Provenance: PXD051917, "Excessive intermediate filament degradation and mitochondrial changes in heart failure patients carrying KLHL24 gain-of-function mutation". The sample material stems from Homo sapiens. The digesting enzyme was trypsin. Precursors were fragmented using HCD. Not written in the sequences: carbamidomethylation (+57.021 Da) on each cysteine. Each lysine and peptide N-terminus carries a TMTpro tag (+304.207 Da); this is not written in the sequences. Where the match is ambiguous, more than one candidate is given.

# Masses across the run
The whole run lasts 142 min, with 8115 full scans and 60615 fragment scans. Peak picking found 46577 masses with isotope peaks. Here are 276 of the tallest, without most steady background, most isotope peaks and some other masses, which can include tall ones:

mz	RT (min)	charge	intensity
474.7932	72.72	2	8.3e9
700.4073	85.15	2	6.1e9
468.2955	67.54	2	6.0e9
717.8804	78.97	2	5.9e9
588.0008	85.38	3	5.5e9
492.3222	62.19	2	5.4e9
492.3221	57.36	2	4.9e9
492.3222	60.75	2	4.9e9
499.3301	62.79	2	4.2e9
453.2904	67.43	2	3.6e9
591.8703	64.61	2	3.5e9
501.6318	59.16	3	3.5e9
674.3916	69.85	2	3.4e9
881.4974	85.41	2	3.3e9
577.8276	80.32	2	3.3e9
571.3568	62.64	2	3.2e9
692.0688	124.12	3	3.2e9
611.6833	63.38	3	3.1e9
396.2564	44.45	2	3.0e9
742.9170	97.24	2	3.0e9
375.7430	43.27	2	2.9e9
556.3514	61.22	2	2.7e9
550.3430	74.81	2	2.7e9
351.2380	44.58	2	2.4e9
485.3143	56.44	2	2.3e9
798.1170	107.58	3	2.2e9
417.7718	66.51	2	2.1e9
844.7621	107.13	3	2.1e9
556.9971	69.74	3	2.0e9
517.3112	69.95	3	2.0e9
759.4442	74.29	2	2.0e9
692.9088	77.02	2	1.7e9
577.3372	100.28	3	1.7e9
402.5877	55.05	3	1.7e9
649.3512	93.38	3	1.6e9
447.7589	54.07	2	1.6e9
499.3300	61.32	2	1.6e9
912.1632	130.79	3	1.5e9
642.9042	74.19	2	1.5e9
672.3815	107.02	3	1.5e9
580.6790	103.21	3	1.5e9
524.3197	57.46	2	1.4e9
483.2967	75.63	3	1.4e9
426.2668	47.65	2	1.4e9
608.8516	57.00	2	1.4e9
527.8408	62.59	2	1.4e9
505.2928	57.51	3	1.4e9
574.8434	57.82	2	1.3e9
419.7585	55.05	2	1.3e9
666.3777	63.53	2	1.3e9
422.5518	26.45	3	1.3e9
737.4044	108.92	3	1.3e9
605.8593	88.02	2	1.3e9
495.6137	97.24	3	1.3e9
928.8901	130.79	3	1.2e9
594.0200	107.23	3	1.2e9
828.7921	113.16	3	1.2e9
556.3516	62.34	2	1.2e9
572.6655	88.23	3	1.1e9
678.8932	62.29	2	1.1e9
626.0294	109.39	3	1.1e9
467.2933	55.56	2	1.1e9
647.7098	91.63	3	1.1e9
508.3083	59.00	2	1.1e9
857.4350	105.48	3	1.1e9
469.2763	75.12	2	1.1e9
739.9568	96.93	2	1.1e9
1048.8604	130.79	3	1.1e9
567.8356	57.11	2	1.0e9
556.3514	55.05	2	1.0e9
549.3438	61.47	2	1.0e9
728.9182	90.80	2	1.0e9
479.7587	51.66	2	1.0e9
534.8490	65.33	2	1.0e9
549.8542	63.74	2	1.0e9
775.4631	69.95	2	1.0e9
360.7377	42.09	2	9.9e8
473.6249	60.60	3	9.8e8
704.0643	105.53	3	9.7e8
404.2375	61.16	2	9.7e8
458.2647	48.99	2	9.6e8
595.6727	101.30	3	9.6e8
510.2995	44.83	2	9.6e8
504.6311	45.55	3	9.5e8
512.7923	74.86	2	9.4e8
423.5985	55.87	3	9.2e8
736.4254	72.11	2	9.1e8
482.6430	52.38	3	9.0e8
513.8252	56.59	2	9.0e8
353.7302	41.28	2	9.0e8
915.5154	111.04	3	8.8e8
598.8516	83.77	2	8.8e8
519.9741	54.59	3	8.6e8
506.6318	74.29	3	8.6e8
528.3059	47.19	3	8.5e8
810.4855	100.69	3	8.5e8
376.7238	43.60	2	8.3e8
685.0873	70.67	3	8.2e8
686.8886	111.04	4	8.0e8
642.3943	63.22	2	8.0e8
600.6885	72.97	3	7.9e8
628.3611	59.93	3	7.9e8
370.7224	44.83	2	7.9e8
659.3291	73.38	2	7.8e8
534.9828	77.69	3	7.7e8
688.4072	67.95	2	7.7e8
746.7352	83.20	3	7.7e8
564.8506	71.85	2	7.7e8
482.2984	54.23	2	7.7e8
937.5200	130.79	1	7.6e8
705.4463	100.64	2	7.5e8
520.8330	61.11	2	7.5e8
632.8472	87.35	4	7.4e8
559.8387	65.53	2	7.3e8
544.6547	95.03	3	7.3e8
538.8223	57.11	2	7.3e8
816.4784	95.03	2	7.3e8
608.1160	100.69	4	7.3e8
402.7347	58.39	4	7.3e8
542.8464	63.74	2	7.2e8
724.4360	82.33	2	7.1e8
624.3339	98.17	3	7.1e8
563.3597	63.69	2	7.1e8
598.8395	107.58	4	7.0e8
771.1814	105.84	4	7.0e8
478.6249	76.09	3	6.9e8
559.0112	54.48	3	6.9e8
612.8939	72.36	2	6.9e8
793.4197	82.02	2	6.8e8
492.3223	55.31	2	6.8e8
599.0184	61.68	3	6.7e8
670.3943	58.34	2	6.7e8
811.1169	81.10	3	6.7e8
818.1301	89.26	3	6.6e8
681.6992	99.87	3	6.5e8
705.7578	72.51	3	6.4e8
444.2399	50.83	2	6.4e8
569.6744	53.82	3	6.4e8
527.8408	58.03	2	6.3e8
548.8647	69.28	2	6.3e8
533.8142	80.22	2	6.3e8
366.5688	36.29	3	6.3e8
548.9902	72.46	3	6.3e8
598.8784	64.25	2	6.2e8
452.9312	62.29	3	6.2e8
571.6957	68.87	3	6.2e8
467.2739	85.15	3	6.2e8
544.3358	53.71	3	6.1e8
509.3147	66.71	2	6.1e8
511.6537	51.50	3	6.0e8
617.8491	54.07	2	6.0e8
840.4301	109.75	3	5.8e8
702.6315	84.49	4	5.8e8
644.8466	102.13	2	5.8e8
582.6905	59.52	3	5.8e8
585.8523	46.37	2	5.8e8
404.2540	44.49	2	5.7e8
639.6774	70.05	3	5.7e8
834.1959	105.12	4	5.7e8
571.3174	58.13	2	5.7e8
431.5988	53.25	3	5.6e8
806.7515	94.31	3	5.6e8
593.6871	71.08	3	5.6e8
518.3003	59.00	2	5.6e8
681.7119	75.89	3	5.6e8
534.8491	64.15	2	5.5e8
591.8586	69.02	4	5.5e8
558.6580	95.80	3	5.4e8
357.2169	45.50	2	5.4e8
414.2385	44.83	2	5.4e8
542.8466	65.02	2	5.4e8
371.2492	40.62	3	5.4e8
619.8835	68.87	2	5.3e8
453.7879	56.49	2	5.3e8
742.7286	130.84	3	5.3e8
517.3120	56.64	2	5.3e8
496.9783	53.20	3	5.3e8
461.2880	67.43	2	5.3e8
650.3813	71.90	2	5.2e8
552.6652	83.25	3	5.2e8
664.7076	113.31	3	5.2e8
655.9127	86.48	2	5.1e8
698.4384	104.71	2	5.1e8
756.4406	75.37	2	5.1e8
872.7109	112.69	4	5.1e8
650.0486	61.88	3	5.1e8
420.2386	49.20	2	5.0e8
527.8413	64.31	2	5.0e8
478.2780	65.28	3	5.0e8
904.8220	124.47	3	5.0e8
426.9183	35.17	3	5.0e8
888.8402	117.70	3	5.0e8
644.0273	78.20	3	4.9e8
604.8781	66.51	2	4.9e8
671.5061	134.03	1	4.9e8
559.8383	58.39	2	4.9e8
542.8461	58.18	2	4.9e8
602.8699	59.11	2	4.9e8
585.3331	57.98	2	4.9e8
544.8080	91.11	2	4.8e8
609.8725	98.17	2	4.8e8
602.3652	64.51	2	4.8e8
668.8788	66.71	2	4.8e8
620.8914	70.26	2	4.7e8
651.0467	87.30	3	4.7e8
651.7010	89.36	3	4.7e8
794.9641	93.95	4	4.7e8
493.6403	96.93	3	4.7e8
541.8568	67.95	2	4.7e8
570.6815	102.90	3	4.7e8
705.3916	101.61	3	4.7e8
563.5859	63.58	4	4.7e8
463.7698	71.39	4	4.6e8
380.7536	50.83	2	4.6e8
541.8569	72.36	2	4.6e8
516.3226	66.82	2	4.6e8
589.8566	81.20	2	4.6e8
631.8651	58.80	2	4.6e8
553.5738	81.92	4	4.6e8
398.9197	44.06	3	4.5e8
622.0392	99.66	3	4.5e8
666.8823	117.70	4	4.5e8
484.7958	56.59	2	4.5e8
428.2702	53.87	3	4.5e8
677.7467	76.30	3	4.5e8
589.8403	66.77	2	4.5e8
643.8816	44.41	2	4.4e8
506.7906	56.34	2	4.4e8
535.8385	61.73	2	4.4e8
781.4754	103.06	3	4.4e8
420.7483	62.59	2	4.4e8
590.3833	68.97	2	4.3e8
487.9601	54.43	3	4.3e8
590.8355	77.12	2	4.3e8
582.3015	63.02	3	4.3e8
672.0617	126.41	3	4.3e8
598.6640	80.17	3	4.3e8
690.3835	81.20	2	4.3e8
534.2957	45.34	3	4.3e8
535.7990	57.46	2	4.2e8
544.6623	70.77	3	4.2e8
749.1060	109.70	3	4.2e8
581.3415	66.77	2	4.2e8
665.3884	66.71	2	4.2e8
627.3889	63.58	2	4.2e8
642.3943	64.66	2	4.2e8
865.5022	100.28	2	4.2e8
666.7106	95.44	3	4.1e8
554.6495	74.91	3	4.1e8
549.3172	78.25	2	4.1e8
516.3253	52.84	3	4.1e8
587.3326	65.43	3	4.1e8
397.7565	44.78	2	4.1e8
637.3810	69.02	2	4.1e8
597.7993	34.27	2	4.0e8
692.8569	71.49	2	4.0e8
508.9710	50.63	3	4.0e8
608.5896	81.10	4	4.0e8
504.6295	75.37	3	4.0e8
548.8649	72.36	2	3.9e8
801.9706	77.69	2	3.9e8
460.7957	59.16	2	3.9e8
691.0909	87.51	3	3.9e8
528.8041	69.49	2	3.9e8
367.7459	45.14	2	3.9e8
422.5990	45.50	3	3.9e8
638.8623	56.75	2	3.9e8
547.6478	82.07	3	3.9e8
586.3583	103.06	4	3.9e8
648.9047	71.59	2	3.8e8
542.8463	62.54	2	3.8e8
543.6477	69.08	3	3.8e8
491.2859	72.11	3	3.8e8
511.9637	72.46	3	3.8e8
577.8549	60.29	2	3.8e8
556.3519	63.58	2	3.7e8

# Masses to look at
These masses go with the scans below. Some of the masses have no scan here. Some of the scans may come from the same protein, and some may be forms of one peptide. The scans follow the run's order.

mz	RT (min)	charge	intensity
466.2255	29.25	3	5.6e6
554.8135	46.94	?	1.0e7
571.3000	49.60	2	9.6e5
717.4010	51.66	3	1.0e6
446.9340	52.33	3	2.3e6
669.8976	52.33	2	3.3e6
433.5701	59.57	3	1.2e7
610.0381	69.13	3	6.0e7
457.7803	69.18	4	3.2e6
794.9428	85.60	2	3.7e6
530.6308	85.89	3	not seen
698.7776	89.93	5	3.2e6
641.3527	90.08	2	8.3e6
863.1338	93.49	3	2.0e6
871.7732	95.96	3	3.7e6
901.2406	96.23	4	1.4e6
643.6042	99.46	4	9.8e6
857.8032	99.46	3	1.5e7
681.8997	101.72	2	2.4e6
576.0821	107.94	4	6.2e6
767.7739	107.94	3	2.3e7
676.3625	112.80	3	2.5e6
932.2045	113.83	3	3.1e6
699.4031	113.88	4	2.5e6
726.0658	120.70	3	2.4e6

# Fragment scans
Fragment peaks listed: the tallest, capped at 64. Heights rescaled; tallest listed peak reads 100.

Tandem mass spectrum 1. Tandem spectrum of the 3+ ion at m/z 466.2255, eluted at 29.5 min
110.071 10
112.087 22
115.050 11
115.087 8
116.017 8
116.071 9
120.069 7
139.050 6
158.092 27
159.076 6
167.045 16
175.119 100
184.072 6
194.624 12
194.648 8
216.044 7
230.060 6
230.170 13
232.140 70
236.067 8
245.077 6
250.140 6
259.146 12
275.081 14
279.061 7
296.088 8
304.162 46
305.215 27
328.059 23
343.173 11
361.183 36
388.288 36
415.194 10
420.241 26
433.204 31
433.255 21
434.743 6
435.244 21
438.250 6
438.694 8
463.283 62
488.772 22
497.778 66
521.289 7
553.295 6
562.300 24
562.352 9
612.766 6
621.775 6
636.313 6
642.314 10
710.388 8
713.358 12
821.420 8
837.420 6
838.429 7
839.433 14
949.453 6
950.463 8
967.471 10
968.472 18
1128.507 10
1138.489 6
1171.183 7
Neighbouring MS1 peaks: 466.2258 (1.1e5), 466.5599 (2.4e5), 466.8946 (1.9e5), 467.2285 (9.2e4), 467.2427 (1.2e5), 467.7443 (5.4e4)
Peak annotations:
mz,ion
175.119,y1 +R
194.624,y3++ +GR
259.146,y4++ +E
438.694,y7++ +DED
521.289,b2 +TD
636.313,b3 +D
158.092,y1-NH3
250.140,y4-H2O++
112.087,R-NH3 immonium
305.215,tag ion
Best candidate: TDDEDEGRR (prob. 98%)
Protein: FERM, ARHGEF and pleckstrin domain-containing protein 1 (FARP1, Q9Y4F1)

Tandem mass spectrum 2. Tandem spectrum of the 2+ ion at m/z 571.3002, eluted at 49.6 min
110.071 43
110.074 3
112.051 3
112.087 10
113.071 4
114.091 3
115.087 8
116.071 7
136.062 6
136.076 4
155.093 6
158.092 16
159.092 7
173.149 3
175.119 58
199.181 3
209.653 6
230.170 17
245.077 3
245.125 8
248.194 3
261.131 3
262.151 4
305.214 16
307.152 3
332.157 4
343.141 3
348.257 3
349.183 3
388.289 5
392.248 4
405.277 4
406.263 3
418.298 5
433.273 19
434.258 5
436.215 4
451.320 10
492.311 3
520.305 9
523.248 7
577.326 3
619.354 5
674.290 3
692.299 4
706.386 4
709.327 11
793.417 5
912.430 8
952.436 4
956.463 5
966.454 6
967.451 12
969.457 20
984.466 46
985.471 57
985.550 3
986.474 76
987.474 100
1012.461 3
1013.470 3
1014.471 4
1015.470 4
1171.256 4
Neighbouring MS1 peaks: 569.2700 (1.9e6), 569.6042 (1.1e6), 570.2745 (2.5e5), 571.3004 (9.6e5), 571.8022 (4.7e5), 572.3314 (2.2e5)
Peak annotations:
mz,ion
175.119,y1 +R
262.151,y2 +S
349.183,y3 +S
436.215,y4 +S
523.248,y5 +S
709.327,y6 +W
433.273,b1 +Q
619.354,b2 +W
706.386,b3 +S
793.417,b4 +S
158.092,y1-NH3
245.125,y2-NH3
332.157,y3-NH3
692.299,y6-NH3
405.277,a1
112.087,R-NH3 immonium
159.092,W immonium
305.214,tag ion
Best candidate: QWSSSSR (prob. 99%)
Protein: Membrane-associated phosphatidylinositol transfer protein 1 (PITPNM1, O00562)

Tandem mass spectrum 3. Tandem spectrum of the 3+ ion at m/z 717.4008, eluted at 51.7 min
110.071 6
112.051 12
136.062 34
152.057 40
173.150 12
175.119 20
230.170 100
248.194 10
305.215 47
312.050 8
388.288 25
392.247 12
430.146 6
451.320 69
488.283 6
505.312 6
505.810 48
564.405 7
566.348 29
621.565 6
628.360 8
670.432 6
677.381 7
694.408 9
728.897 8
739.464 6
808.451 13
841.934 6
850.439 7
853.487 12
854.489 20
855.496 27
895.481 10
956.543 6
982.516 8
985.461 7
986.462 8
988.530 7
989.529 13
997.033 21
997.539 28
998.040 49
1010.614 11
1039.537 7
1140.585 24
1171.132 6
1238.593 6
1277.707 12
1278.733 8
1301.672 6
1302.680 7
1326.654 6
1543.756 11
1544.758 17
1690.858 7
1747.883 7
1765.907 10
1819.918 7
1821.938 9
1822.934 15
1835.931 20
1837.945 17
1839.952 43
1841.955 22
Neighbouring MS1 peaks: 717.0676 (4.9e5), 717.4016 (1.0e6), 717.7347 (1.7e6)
Peak annotations:
mz,ion
451.320,y1 +K
566.348,y2 +D
694.408,y3 +Q
808.451,y4 +N
895.481,y5 +S
982.516,y6 +S
1039.537,y7 +G
1140.585,y8 +T
1326.654,y10 +AD
392.247,b1 +S
1010.614,b4 +KAD
505.810,b4++
628.360,b7++ +TGS
728.897,b9++ +SN
850.439,b11++ +QD
677.381,y3-NH3
1238.593,y9-NH3
841.934,b11-NH3++
305.215,tag ion
Best candidate: SKADTGSSNQDK (prob. 99%)
Protein: BRCA1-A complex subunit Abraxas 1 (ABRAXAS1, Q6UWZ7)

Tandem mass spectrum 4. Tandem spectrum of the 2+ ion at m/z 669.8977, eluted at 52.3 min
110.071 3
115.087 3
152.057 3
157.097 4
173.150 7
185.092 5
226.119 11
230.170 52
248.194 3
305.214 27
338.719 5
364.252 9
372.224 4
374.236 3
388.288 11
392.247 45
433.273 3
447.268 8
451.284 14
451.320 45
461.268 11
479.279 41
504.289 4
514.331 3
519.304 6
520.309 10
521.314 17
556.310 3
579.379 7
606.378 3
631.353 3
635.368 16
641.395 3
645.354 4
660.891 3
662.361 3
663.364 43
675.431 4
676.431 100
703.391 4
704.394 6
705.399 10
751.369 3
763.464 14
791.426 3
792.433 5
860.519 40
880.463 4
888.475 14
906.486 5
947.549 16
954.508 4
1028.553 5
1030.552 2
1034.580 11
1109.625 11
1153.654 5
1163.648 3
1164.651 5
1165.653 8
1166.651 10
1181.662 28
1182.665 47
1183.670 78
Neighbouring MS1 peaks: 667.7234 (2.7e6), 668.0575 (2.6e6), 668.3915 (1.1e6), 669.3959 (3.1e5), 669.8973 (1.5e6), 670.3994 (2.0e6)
Peak annotations:
mz,ion
451.320,y1 +K
579.379,y2 +Q
676.431,y3 +P
763.464,y4 +S
860.519,y5 +P
947.549,y6 +S
392.247,b1 +S
479.279,b2 +S
663.364,b4 +PS
888.475,b6 +PQ
461.268,b2-H2O
645.354,b4-H2O
364.252,a1
451.284,a2
635.368,a4
660.891,parent-H2O++
157.097,internal SP-CO
185.092,internal SP
226.119,internal PQ
305.214,tag ion
Best candidate: SSPSPQK (prob. 99%)
Protein: AP-3 complex subunit delta-1 (AP3D1, O14617) (or a close relative)

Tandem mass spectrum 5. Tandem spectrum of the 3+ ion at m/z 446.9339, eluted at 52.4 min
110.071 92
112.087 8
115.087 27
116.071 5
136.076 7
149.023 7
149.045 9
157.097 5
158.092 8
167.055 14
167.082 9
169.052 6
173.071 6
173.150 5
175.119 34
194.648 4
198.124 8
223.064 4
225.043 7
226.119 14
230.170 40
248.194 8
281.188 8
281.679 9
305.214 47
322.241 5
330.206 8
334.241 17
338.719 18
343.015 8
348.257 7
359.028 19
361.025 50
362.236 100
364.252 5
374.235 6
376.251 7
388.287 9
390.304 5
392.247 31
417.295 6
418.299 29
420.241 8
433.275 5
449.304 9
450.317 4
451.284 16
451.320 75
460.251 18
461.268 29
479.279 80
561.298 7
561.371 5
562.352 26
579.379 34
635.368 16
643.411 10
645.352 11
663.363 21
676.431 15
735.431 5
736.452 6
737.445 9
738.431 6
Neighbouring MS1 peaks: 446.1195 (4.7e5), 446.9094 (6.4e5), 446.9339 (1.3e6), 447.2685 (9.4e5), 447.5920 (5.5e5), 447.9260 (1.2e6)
Same neutral mass as scan 4, in a different charge state and at about the same time. Shared peaks include scan 4's b1, b2, b4, y1, y2 and y3.
Peak annotations:
mz,ion
451.320,y1 +K
579.379,y2 +Q
676.431,y3 +P
338.719,y3++
392.247,b1 +S
479.279,b2 +S
663.363,b4 +PS
561.371,y2-H2O
562.352,y2-NH3
281.679,y2-NH3++
330.206,y3-NH3++
461.268,b2-H2O
645.352,b4-H2O
364.252,a1
451.284,a2
635.368,a4
305.214,tag ion
Best candidate: SSPSPQK (prob. 99%)
Protein: AP-3 complex subunit delta-1 (AP3D1, O14617) (or a close relative)

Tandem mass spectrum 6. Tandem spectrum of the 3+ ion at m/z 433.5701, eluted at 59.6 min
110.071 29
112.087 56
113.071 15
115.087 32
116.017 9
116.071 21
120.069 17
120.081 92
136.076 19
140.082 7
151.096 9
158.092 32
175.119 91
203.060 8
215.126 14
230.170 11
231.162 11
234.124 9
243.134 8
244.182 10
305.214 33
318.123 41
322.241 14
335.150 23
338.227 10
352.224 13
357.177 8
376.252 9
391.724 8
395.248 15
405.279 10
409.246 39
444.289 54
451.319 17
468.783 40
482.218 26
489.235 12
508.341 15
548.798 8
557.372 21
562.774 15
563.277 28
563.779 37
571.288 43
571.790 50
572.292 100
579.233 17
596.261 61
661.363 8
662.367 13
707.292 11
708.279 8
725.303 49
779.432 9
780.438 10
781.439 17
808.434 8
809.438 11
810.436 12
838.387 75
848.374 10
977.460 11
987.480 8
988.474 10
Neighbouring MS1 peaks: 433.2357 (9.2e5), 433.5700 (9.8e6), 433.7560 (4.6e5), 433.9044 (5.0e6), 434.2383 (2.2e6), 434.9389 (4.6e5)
Peak annotations:
mz,ion
175.119,y1 +R
335.150,y2 +C
482.218,y3 +F
596.261,y4 +N
725.303,y5 +E
838.387,y6 +L
231.162,b1++ +R
352.224,b3++ +LE
409.246,b4++ +N
158.092,y1-NH3
318.123,y2-NH3
579.233,y4-NH3
707.292,y5-H2O
708.279,y5-NH3
557.372,b2-NH3
357.177,internal LEN
112.087,R-NH3 immonium
120.081,F immonium
305.214,tag ion
Best candidate: RLENFCR (prob. 99%)
Protein: FERM, ARHGEF and pleckstrin domain-containing protein 1 (FARP1, Q9Y4F1)

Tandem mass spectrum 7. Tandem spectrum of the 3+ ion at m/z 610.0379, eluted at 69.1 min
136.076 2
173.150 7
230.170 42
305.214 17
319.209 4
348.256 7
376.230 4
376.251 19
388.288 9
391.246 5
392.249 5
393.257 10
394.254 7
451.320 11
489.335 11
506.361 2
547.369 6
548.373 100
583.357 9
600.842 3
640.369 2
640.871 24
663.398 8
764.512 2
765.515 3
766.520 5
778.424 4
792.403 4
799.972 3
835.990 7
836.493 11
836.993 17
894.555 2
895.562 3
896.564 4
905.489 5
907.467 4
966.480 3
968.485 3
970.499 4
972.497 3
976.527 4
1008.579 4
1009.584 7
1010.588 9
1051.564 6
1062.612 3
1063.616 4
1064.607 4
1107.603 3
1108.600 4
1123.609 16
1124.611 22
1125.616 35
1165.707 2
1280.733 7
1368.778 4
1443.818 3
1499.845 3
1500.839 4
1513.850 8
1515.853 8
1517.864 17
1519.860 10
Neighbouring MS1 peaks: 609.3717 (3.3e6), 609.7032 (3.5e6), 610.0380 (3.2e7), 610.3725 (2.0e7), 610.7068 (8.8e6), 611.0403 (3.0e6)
Peak annotations:
mz,ion
451.320,y1 +K
548.373,y2 +P
663.398,y3 +D
778.424,y4 +D
907.467,y5 +E
376.251,b1 +A
489.335,b2 +L
1165.707,b5 +KED
583.357,b5++
1280.733,b6 +D
640.871,b6++
348.256,a1
792.403,internal KEDD
305.214,tag ion
Best candidate: ALKEDDPK (prob. 99%)
Protein: COP9 signalosome complex subunit 2 (COPS2, P61201)

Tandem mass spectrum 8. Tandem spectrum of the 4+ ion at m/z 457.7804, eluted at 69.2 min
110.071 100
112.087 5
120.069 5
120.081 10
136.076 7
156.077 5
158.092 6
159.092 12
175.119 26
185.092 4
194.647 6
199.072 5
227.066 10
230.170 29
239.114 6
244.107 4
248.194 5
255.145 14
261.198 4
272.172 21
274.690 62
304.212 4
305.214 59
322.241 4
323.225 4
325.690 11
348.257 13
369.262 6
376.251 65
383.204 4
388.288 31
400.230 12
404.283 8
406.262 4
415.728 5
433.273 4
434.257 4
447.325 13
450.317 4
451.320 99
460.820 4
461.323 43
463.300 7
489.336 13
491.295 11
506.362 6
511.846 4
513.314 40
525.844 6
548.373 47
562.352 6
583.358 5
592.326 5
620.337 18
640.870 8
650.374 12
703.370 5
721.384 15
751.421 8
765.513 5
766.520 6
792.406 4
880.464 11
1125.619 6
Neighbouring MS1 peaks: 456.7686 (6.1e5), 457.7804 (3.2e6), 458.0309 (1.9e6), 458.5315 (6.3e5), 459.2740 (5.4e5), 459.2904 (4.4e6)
The same neutral mass as scan 7, at another charge and at about the same time. The peaks in common include scan 7's b1, b2, b5++, b6++, y1 and y2.
Peak annotations:
mz,ion
451.320,y1 +K
548.373,y2 +P
274.690,y2++
376.251,b1 +A
489.336,b2 +L
461.323,b3++ +K
525.844,b4++ +E
583.358,b5++ +D
640.870,b6++ +D
348.257,a1
792.406,internal KEDD
305.214,tag ion
Best candidate: ALKEDDPK (prob. 99%)
Protein: COP9 signalosome complex subunit 2 (COPS2, P61201)

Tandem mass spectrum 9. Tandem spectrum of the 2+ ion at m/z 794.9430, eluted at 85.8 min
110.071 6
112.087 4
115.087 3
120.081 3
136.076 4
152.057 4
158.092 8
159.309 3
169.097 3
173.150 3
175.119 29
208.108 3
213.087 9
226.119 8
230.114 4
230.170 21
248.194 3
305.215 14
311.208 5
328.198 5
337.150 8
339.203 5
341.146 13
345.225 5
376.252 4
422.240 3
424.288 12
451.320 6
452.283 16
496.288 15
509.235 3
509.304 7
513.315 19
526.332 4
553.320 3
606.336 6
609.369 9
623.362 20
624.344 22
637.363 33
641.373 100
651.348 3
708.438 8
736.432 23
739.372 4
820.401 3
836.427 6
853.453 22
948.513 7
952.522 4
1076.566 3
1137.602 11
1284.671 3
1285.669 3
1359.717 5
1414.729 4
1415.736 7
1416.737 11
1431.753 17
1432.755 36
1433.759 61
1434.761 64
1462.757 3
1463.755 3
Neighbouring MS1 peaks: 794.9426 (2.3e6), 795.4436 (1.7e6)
Peak annotations:
mz,ion
175.119,y1 +R
345.225,y3 +GL
513.315,y5 +PA
641.373,y6 +Q
853.453,y8 +PD
952.522,y9 +V
1137.602,y11 +GQ
452.283,b1 +F
509.304,b2 +G
637.363,b3 +Q
736.432,b4 +V
948.513,b6 +PD
1076.566,b7 +Q
158.092,y1-NH3
328.198,y3-NH3
496.288,y5-NH3
624.344,y6-NH3
739.372,y7-NH3
836.427,y8-NH3
424.288,a1
609.369,a3
708.438,a4
169.097,internal PA
213.087,internal PD
226.119,internal QP
339.203,internal PAGL
341.146,internal PDQ
509.235,internal PDQPA
112.087,R-NH3 immonium
120.081,F immonium
305.215,tag ion
Best candidate: FGQVPDQPAGLR (prob. 99%)
Protein: Guanine nucleotide-exchange factor SEC12 (PREB, Q9HCU5)

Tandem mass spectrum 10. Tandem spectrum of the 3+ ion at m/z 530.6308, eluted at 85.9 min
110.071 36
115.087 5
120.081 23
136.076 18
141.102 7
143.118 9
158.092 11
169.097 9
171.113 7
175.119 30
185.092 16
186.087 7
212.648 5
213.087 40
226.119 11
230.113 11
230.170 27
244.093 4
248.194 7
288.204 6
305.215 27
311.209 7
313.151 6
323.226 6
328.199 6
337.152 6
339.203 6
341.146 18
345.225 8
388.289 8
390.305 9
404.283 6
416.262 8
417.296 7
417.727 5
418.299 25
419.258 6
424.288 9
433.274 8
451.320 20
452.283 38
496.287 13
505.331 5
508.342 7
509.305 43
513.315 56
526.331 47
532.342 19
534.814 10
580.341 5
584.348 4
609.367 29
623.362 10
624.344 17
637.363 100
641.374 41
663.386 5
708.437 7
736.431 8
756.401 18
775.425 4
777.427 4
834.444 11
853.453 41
Peak annotations:
mz,ion
175.119,y1 +R
288.204,y2 +L
345.225,y3 +G
416.262,y4 +A
513.315,y5 +P
641.374,y6 +Q
756.401,y7 +D
853.453,y8 +P
452.283,b1 +F
509.305,b2 +G
637.363,b3 +Q
736.431,b4 +V
158.092,y1-NH3
328.199,y3-NH3
496.287,y5-NH3
624.344,y6-NH3
424.288,a1
609.367,a3
708.437,a4
141.102,internal PA-CO
143.118,internal GL-CO
169.097,internal PA
171.113,internal GL
185.092,internal PD-CO
186.087,internal GQ
213.087,internal PD
226.119,internal QP
244.093,internal DQ
339.203,internal PAGL
341.146,internal PDQ
120.081,F immonium
305.215,tag ion
Best candidate: FGQVPDQPAGLR selected as M+1 (prob. 99%)
Protein: Guanine nucleotide-exchange factor SEC12 (PREB, Q9HCU5)

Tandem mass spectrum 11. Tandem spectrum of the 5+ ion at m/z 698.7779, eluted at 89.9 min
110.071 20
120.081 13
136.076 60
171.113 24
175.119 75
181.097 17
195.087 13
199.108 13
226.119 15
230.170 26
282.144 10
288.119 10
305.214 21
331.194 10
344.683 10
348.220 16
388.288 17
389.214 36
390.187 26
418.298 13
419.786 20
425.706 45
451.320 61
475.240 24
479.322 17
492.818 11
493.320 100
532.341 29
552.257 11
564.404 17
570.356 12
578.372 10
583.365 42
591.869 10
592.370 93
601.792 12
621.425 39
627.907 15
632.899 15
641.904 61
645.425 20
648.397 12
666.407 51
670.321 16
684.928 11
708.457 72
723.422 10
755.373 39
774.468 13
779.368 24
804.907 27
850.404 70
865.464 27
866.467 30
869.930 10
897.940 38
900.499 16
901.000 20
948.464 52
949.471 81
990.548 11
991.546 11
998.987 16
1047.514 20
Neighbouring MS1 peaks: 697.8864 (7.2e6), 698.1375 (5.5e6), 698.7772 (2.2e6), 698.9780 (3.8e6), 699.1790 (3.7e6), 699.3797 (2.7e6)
Peak annotations:
mz,ion
175.119,y1 +R
389.214,y3 +VD
552.257,y10++
601.792,y11++ +V
670.321,y12++ +H
755.373,y14++ +IG
804.907,y15++ +V
897.940,y17++ +GE
948.464,y18++ +T
998.987,y19++ +T
1047.514,y20++ +P
419.786,b2++ +KT
493.320,b3++ +F
592.370,b5++ +PT
641.904,b6++ +V
583.365,b5-H2O++
632.899,b6-H2O++
288.119,internal TGE
110.071,H immonium
120.081,F immonium
305.214,tag ion
Best candidate: KTFPTVNPTTGEVIGHVAEGDRADVDR (prob. 99%)
Protein: Aldehyde dehydrogenase X, mitochondrial (ALDH1B1, P30837)
Apparently also in the isolation window: INLESEPQEFKPIGTAHNR [z=4] - b2 532.341, b3 645.425, b4 774.468, y8 865.464, b6 990.548

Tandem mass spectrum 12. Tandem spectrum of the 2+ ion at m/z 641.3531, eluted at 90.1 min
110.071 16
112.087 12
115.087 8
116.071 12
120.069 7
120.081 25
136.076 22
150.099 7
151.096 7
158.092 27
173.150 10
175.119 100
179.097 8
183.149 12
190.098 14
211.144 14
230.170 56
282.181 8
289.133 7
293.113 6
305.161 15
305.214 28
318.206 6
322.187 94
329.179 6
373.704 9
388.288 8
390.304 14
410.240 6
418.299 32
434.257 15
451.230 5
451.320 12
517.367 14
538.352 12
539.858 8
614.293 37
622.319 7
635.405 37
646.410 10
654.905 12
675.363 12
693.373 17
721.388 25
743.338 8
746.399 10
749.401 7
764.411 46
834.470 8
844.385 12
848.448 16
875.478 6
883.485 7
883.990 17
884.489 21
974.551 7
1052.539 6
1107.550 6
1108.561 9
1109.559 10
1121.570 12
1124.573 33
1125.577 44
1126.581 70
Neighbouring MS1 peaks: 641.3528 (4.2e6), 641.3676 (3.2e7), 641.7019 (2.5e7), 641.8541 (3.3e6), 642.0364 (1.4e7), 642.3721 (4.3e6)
Peak annotations:
mz,ion
175.119,y1 +R
848.448,y8
434.257,b1 +E
622.319,b3 +MG
721.388,b4 +V
834.470,b5 +I
158.092,y1-NH3
289.133,y2-NH3
322.187,y6-NH3++
112.087,R-NH3 immonium
305.214,tag ion
Best candidate: EMGVIAAMR (prob. 99%)
Protein: Cold shock domain-containing protein E1 (CSDE1, O75534)
Apparently also in the isolation window: EASTAPLAQIPSK [z=3] - y1 451.320, y2 538.352, y3 635.405, b4 693.373, b5 764.411, b7 974.551

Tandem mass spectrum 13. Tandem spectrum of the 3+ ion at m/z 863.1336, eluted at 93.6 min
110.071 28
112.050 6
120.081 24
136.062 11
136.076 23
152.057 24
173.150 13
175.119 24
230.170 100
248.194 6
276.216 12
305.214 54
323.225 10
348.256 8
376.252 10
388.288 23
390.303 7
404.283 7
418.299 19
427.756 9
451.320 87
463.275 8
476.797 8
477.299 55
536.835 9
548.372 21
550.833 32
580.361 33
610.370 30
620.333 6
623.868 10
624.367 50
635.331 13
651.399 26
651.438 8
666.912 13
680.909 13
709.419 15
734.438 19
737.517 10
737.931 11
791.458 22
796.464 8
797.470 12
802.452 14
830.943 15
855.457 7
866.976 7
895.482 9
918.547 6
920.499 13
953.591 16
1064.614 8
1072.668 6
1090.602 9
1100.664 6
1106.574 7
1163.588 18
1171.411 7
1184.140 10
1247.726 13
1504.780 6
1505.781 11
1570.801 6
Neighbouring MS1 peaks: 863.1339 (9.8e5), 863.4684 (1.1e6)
Peak annotations:
mz,ion
451.320,y1 +K
580.361,y2 +E
651.399,y3 +A
855.457,y5 +GM[Oxidation]
737.517,b1 +K
953.591,b3 +TD
477.299,b3++
1100.664,b4 +F
550.833,b4++
1247.726,b5 +F
624.367,b5++
680.909,b6++ +I
709.419,b7++ +G
737.931,b8++ +G
802.452,b9++ +E
866.976,b10++ +E
895.482,b11++ +G
734.438,y4-CH4SO
791.458,y5-CH4SO
920.499,y6-CH4SO
1163.588,y9-CH4SO
1570.801,y12-CH4SO
1072.668,a4
120.081,F immonium
305.214,tag ion
Best candidate: KTDFFIGGEEGM[Oxidation]AEK (prob. 99%)
Protein: Nuclear migration protein nudC (NUDC, Q9Y266)

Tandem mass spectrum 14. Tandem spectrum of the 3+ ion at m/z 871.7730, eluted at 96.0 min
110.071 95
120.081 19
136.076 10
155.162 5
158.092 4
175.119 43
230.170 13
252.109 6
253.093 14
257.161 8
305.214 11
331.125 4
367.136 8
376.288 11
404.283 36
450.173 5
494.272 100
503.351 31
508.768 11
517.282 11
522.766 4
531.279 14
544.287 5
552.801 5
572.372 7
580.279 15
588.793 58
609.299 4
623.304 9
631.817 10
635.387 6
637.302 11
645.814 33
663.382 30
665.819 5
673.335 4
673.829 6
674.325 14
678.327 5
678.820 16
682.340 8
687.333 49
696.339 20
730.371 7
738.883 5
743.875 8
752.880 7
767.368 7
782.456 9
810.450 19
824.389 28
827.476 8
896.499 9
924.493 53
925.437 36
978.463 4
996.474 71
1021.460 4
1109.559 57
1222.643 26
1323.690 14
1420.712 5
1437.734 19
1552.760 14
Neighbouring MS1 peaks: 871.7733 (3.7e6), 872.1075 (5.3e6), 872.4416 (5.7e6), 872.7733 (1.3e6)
Peak annotations:
mz,ion
175.119,y1 +R
494.272,y4 +GYV
609.299,y5 +D
767.368,y7 +GT
824.389,y8 +G
925.437,y9 +T
996.474,y10 +A
1109.559,y11 +L
1222.643,y12 +L
1323.690,y13 +T
1437.734,y14 +N
1552.760,y15 +D
404.283,b1 +V
503.351,b2 +V
663.382,b3 +C
810.450,b4 +F
924.493,b5 +N
531.279,b6++ +H
588.793,b7++ +D
645.814,b8++ +N
696.339,b9++ +T
752.880,b10++ +L
158.092,y1-NH3
257.161,y2-NH3
978.463,y10-H2O
1420.712,y14-NH3
522.766,b6-NH3++
580.279,b7-NH3++
637.302,b8-NH3++
687.333,b9-H2O++
743.875,b10-H2O++
376.288,a1
635.387,a3
782.456,a4
896.499,a5
252.109,internal NH
253.093,internal HD
331.125,internal DNT
367.136,internal NHD
110.071,H immonium
120.081,F immonium
136.076,Y immonium
305.214,tag ion
Best candidate: VVCFNHDNTLLATGGTDGYVR (prob. 99%)
Protein: Guanine nucleotide-exchange factor SEC12 (PREB, Q9HCU5)

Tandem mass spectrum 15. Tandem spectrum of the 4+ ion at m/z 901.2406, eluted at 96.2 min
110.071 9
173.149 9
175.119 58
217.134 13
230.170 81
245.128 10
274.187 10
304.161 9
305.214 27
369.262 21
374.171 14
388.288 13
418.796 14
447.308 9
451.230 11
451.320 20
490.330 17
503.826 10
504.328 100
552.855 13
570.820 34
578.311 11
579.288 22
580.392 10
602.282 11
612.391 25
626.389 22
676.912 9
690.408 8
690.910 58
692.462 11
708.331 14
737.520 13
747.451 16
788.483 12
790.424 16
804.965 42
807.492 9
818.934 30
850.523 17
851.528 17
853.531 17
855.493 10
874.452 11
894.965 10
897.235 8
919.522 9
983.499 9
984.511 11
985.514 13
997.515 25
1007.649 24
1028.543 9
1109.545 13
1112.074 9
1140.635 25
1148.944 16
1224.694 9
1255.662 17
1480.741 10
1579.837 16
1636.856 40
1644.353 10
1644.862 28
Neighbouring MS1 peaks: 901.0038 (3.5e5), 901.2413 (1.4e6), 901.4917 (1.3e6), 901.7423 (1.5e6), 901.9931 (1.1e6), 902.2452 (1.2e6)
Peak annotations:
mz,ion
175.119,y1 +R
304.161,y2 +E
451.230,y3 +F
579.288,y4 +Q
708.331,y5 +E
1140.635,y6 +K
570.820,y6++
1255.662,y7 +D
1579.837,y10 +PQV
790.424,y10++
1636.856,y11 +G
818.934,y11++
997.515,y14++ +TQQ
737.520,b1 +K
369.262,b1++
418.796,b2++ +V
447.308,b3++ +G
1007.649,b4 +N
504.328,b4++
552.855,b5++ +P
626.389,b6++ +F
690.910,b7++ +E
747.451,b8++ +L
804.965,b9++ +D
855.493,b10++ +T
919.522,b11++ +Q
874.452,y12-NH3++
217.134,internal PF-CO
245.128,internal PF
374.171,internal PFE
602.282,internal PFELD
690.408,internal KEQ
305.214,tag ion
Best candidate: KVGNPFELDTQQGPQVDKEQFER (prob. 99%)
Protein: Aldehyde dehydrogenase X, mitochondrial (ALDH1B1, P30837)

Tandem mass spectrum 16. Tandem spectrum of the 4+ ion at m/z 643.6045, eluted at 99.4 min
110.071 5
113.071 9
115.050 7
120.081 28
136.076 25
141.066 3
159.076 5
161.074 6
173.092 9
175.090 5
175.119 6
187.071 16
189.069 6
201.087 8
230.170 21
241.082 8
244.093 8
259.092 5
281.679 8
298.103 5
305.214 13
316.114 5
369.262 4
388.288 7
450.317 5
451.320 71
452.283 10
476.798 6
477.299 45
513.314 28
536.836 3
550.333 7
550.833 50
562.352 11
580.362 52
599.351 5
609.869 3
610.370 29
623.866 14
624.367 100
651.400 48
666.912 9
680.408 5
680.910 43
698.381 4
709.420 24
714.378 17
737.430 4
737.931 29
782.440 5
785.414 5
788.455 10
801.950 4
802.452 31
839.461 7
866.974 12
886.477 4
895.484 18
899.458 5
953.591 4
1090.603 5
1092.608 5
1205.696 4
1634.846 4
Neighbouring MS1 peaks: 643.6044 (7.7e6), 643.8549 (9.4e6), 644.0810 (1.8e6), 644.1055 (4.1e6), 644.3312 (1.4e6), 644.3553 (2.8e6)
Against scan 13, the neutral mass is about 15.99 Da lighter. The peaks in common include that scan's b7++, b8++, b9++, b10++, b11++, y1, y2 and y3. Shifted by that mass: scan 13's y5 to 839.461.
Peak annotations:
mz,ion
451.320,y1 +K
580.362,y2 +E
651.400,y3 +A
782.440,y4 +M
839.461,y5 +G
369.262,b1++ +K
953.591,b3 +TD
477.299,b3++
550.833,b4++ +F
624.367,b5++ +F
680.910,b6++ +I
709.420,b7++ +G
737.931,b8++ +G
802.452,b9++ +E
866.974,b10++ +E
895.484,b11++ +G
562.352,y2-H2O
281.679,y2-H2O++
886.477,b11-H2O++
115.050,internal GG
159.076,internal GE-CO
161.074,internal GM-CO
173.092,internal AE-CO
187.071,internal GE
189.069,internal GM
201.087,internal AE
241.082,internal EE-H2O
244.093,internal GGE
259.092,internal EE
298.103,internal GEE-H2O
316.114,internal GEE
120.081,F immonium
305.214,tag ion
Best candidate: KTDFFIGGEEGMAEK (prob. 99%)
Protein: Nuclear migration protein nudC (NUDC, Q9Y266)
Apparently also in the isolation window: FFDANYDGKDYDPVAAR [z=4] - y1 175.119, y5 513.314, b2 599.351, b3 714.378, b4 785.414, b5 899.458

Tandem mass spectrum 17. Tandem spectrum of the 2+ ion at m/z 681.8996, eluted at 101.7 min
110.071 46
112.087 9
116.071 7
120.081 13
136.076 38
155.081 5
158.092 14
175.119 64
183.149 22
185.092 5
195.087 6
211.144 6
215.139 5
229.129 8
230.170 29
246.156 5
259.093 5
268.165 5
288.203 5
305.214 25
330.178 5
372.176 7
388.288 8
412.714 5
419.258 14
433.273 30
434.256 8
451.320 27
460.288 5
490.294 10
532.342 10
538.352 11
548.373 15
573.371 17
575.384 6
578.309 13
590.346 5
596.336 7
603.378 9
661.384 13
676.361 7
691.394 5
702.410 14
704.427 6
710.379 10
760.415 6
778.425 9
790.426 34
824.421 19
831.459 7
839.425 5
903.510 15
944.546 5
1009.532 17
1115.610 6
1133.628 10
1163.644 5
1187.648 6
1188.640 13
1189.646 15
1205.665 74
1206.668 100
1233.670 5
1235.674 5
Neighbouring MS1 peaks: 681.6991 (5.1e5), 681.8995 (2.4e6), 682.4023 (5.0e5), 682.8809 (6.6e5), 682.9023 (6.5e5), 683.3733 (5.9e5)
Peak annotations:
mz,ion
175.119,y1 +R
246.156,y2 +A
460.288,y4 +LT
573.371,y5 +I
702.410,y6 +E
831.459,y7 +E
944.546,y8 +I
419.258,b1 +N
532.342,b2 +I
661.384,b3 +E
790.426,b4 +E
903.510,b5 +I
158.092,y1-NH3
229.129,y2-NH3
330.178,y3-NH3
372.176,internal IEE
112.087,R-NH3 immonium
305.214,tag ion
Best candidate: NIEEILTAR (prob. 99%)
Protein: DNL-type zinc finger protein (DNLZ, Q5SXM8)

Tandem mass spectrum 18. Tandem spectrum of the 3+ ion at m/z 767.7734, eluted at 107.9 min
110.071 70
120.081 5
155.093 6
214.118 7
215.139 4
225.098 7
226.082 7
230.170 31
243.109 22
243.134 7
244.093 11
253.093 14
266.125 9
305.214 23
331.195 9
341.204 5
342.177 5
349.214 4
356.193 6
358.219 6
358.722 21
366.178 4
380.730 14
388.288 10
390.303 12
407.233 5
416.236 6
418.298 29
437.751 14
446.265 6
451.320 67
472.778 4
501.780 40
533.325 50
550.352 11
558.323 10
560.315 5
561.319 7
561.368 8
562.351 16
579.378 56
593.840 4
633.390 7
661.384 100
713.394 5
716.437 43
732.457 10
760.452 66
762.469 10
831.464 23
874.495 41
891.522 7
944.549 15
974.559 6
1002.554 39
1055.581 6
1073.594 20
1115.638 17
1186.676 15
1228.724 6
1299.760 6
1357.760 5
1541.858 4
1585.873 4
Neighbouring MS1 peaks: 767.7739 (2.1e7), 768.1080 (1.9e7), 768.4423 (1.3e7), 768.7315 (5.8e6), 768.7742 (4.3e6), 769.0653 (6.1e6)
Peak annotations:
mz,ion
451.320,y1 +K
579.378,y2 +Q
716.437,y3 +H
358.722,y3++
831.464,y4 +D
416.236,y4++
944.549,y5 +L
472.778,y5++
1073.594,y6 +E
1186.676,y7 +L
593.840,y7++
1299.760,y8 +L
1541.858,y10 +NQ
418.298,b1 +I
533.325,b2 +D
661.384,b3 +Q
760.452,b4 +V
874.495,b5 +N
1002.554,b6 +Q
1115.638,b7 +L
1228.724,b8 +L
1357.760,b9 +E
1585.873,b11 +LD
561.368,y2-H2O
562.351,y2-NH3
407.233,y4-H2O++
1055.581,y6-H2O
390.303,a1
633.390,a3
732.457,a4
974.559,a6
214.118,internal VN
215.139,internal LE-CO
225.098,internal DH-CO
243.109,internal NQ
243.134,internal LE
244.093,internal DQ
253.093,internal DH
266.125,internal HQ
342.177,internal QVN
356.193,internal NQL
366.178,internal LDH
110.071,H immonium
305.214,tag ion
Best candidate: IDQVNQLLELDHQK (prob. 99%)
Protein: COP9 signalosome complex subunit 2 (COPS2, P61201)

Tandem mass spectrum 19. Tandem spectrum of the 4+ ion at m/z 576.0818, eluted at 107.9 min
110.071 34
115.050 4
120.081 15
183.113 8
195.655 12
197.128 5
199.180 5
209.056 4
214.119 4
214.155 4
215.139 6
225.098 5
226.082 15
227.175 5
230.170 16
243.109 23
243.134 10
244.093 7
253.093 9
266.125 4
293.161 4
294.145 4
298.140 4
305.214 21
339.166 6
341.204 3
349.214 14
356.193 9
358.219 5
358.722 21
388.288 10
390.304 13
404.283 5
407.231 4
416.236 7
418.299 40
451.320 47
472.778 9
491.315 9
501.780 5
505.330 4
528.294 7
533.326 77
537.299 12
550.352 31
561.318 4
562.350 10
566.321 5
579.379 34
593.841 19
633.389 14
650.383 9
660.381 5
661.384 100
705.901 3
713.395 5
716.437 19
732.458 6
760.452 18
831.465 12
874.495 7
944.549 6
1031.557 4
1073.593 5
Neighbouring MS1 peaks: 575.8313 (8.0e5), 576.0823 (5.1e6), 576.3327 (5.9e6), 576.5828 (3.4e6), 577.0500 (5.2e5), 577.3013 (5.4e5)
The same neutral mass as scan 18, at another charge and at about the same time. Recurring here: scan 18's y3, y3++, y4, y4++, y5, y5++, y6 and y7++.
Peak annotations:
mz,ion
451.320,y1 +K
579.379,y2 +Q
716.437,y3 +H
358.722,y3++
831.465,y4 +D
416.236,y4++
944.549,y5 +L
472.778,y5++
1073.593,y6 +E
537.299,y6++
593.841,y7++ +L
650.383,y8++ +L
418.299,b1 +I
533.326,b2 +D
661.384,b3 +Q
760.452,b4 +V
874.495,b5 +N
562.350,y2-NH3
407.231,y4-H2O++
528.294,y6-H2O++
705.901,y9-NH3++
390.304,a1
505.330,a2
633.389,a3
732.458,a4
199.180,internal LL-CO
214.119,internal VN
215.139,internal LE-CO
225.098,internal DH-CO
227.175,internal LL
243.109,internal NQ
243.134,internal LE
244.093,internal DQ
253.093,internal DH
266.125,internal HQ
356.193,internal NQL
110.071,H immonium
305.214,tag ion
Best candidate: IDQVNQLLELDHQK (prob. 99%)
Protein: COP9 signalosome complex subunit 2 (COPS2, P61201)

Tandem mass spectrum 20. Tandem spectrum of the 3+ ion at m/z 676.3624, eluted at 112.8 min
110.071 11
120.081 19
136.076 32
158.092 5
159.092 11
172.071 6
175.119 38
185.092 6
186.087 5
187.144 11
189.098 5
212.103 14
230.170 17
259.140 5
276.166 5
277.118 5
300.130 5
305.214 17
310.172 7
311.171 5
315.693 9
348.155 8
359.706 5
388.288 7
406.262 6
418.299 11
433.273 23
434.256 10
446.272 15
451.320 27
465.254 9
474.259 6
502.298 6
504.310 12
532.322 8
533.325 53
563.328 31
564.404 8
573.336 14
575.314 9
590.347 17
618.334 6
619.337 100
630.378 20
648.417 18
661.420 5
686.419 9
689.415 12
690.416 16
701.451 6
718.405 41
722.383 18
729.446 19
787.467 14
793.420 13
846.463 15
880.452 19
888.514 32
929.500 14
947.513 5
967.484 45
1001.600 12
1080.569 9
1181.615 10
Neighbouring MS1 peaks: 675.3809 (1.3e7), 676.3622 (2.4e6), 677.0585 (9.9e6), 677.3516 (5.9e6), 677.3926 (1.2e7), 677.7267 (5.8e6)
Peak annotations:
mz,ion
175.119,y1 +R
276.166,y2 +T
446.272,y4 +AV
575.314,y5 +E
722.383,y6 +F
793.420,y7 +A
880.452,y8 +S
967.484,y9 +S
1080.569,y10 +L
1181.615,y11 +T
433.273,b1 +Q
504.310,b2 +A
619.337,b3 +D
718.405,b4 +V
846.463,b5 +Q
947.513,b6 +T
158.092,y1-NH3
259.140,y2-NH3
929.500,b6-H2O
277.118,internal FE
348.155,internal AFE
120.081,F immonium
305.214,tag ion
Best candidate: QADVQTLSSAFEAVTR (prob. 99%)
Protein: Membrane-associated phosphatidylinositol transfer protein 1 (PITPNM1, O00562)
Apparently also in the isolation window: IDPVNGQITTIAVLDR [z=3] - y4 502.298, b2 533.325, y5 573.336, b3 630.378, y6 686.419, b4 729.446, y7 787.467, y8 888.514, y9 1001.600

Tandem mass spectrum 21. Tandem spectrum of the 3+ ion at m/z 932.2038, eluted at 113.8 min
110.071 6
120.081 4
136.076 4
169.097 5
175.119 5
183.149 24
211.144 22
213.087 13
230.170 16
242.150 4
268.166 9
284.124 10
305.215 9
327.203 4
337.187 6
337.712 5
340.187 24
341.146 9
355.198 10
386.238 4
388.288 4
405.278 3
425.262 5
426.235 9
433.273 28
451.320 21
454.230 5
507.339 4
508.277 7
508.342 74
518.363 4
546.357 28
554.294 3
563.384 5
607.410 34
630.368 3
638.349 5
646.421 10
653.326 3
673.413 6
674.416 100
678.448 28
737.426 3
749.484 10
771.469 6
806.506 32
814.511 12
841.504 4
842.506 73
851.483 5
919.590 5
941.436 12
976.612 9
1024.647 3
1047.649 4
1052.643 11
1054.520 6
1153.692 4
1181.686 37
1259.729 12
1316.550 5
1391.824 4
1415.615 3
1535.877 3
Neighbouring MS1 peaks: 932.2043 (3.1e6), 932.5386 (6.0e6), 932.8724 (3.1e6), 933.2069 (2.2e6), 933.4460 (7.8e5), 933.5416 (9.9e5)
Peak annotations:
mz,ion
451.320,y1 +K
508.342,y2 +G
607.410,y3 +V
678.448,y4 +A
749.484,y5 +A
806.506,y6 +G
919.590,y7 +L
976.612,y8 +G
1047.649,y9 +A
1259.729,y11 +PD
630.368,y11++
433.273,b1 +Q
546.357,b2 +L
674.416,b3 +Q
771.469,b4 +P
842.506,b5 +A
1052.643,b7 +PL
1181.686,b8 +E
1391.824,b10 +PL
1535.877,b12 +GS
405.278,a1
518.363,a2
646.421,a3
814.511,a5
1024.647,a7
1153.692,a8
169.097,internal PA
183.149,internal PL-CO
211.144,internal PL
213.087,internal PD
242.150,internal LQ
268.166,internal PLG
284.124,internal PDA
340.187,internal PLE
341.146,internal PDAG
355.198,internal PLGS
454.230,internal PDAGL
508.277,internal PAPLE
305.215,tag ion
Best candidate: QLQPAPLEPLGSPDAGLGAAVGK (prob. 99%)
Protein: Sorting nexin-4 (SNX4, O95219)

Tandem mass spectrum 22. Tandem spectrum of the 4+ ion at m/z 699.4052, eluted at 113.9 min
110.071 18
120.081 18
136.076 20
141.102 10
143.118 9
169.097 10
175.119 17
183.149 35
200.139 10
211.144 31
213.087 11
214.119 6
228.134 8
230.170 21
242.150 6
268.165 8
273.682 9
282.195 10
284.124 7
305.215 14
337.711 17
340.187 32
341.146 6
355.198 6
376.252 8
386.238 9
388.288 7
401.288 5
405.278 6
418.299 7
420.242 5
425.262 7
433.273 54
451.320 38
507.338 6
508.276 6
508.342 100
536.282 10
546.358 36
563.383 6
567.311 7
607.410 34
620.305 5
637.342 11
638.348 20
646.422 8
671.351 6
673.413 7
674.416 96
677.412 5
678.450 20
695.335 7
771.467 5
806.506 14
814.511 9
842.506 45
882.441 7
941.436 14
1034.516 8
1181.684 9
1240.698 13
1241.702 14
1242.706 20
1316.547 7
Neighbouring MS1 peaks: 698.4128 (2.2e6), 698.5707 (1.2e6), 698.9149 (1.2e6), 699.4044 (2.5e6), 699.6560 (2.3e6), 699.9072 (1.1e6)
The same neutral mass as scan 21, at another charge and at about the same time. Shared peaks include that scan's b4, b5, b8, y1, y2, y3, y4 and y6.
Peak annotations:
mz,ion
451.320,y1 +K
508.342,y2 +G
607.410,y3 +V
678.450,y4 +A
806.506,y6 +GA
433.273,b1 +Q
546.358,b2 +L
674.416,b3 +Q
771.467,b4 +P
842.506,b5 +A
1181.684,b8 +PLE
1242.706,y11-NH3
405.278,a1
646.422,a3
814.511,a5
141.102,internal PA-CO
169.097,internal PA
183.149,internal PL-CO
211.144,internal PL
213.087,internal PD
228.134,internal GLG
242.150,internal LQ
268.165,internal PLG
284.124,internal PDA
340.187,internal PLE
341.146,internal PDAG
355.198,internal PLGS
508.276,internal PAPLE
305.215,tag ion
Best candidate: QLQPAPLEPLGSPDAGLGAAVGK (prob. 99%)
Protein: Sorting nexin-4 (SNX4, O95219)

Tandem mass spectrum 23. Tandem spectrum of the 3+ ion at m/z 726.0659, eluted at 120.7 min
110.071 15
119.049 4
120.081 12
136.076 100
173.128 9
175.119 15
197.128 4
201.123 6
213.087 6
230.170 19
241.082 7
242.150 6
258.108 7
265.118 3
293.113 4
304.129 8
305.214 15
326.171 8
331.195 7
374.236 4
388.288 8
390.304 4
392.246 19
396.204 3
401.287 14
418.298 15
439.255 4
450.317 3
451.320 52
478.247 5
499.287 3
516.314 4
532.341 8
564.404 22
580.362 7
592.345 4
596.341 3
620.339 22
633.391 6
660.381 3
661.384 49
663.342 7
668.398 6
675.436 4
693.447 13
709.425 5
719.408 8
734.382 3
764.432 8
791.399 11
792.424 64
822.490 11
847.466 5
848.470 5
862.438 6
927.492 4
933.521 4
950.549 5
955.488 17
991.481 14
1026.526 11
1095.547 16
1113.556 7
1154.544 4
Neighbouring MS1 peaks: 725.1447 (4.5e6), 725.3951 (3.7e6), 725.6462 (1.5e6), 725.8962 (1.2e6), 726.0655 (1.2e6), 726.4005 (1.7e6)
Peak annotations:
mz,ion
451.320,y1 +K
564.404,y2 +L
693.447,y3 +E
822.490,y4 +E
950.549,y5 +Q
418.298,b1 +I
532.341,b2 +N
661.384,b3 +E
792.424,b4 +M
955.488,b5 +Y
1026.526,b6 +A
1113.556,b7 +S
675.436,y3-H2O
933.521,y5-NH3
1095.547,b7-H2O
390.304,a1
633.391,a3
764.432,a4
927.492,a5
173.128,internal SL-CO
201.123,internal SL
242.150,internal LQ
258.108,internal QE
136.076,Y immonium
305.214,tag ion
Best candidate: INEMYASLQEELK (prob. 99%)
Protein: BRCA1-A complex subunit Abraxas 1 (ABRAXAS1, Q6UWZ7)

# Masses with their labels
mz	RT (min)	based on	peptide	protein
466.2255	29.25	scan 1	TDDEDEGRR	FARP1
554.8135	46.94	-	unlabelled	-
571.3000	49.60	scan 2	QWSSSSR	PITPNM1
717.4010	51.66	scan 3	SKADTGSSNQDK	ABRAXAS1
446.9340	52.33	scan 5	SSPSPQK	AP3D1 (or a close relative)
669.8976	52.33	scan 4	SSPSPQK	AP3D1 (or a close relative)
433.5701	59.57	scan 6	RLENFCR	FARP1
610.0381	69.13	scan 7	ALKEDDPK	COPS2
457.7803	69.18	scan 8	ALKEDDPK	COPS2
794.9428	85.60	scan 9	FGQVPDQPAGLR	PREB
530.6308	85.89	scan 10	FGQVPDQPAGLR selected as M+1	PREB
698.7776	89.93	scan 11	KTFPTVNPTTGEVIGHVAEGDRADVDR	ALDH1B1
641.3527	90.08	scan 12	EMGVIAAMR	CSDE1
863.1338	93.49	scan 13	KTDFFIGGEEGM[Oxidation]AEK	NUDC
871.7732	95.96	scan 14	VVCFNHDNTLLATGGTDGYVR	PREB
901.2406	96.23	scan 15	KVGNPFELDTQQGPQVDKEQFER	ALDH1B1
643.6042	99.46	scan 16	KTDFFIGGEEGMAEK	NUDC
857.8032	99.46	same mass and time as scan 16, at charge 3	KTDFFIGGEEGMAEK	NUDC
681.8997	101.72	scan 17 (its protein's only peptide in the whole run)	NIEEILTAR	DNLZ (rests on one peptide)
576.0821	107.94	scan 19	IDQVNQLLELDHQK	COPS2
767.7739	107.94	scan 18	IDQVNQLLELDHQK	COPS2
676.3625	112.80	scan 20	QADVQTLSSAFEAVTR	PITPNM1
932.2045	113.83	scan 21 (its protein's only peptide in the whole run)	QLQPAPLEPLGSPDAGLGAAVGK	SNX4 (rests on one peptide)
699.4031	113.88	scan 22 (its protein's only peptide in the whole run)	QLQPAPLEPLGSPDAGLGAAVGK	SNX4 (rests on one peptide)
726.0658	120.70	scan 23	INEMYASLQEELK	ABRAXAS1

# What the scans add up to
- Scans 1 and 6: 2 peptides of FERM, ARHGEF and pleckstrin domain-containing protein 1 (FARP1, Q9Y4F1). These scans cover residues 525-533 and 660-666 of its 1045 residues.
- Scans 2 and 20: 2 peptides of Membrane-associated phosphatidylinositol transfer protein 1 (PITPNM1, O00562). These scans cover residues 308-314 and 450-465 of its 1244 residues.
- Scans 3 and 23: 2 peptides of BRCA1-A complex subunit Abraxas 1 (ABRAXAS1, Q6UWZ7). These scans cover residues 215-227 and 370-381 of its 409 residues.
- Scans 7, 8, 18 and 19: 2 peptides of COP9 signalosome complex subunit 2 (COPS2, P61201). These scans cover residues 41-48 and 402-415 of its 443 residues.
- Scans 9, 10 and 14: 2 peptides of Guanine nucleotide-exchange factor SEC12 (PREB, Q9HCU5). These scans cover residues 159-179 and 252-263 of its 417 residues.
- Scans 11 and 15: 2 peptides of Aldehyde dehydrogenase X, mitochondrial (ALDH1B1, P30837). These scans cover residues 52-78 and 347-369 of its 517 residues.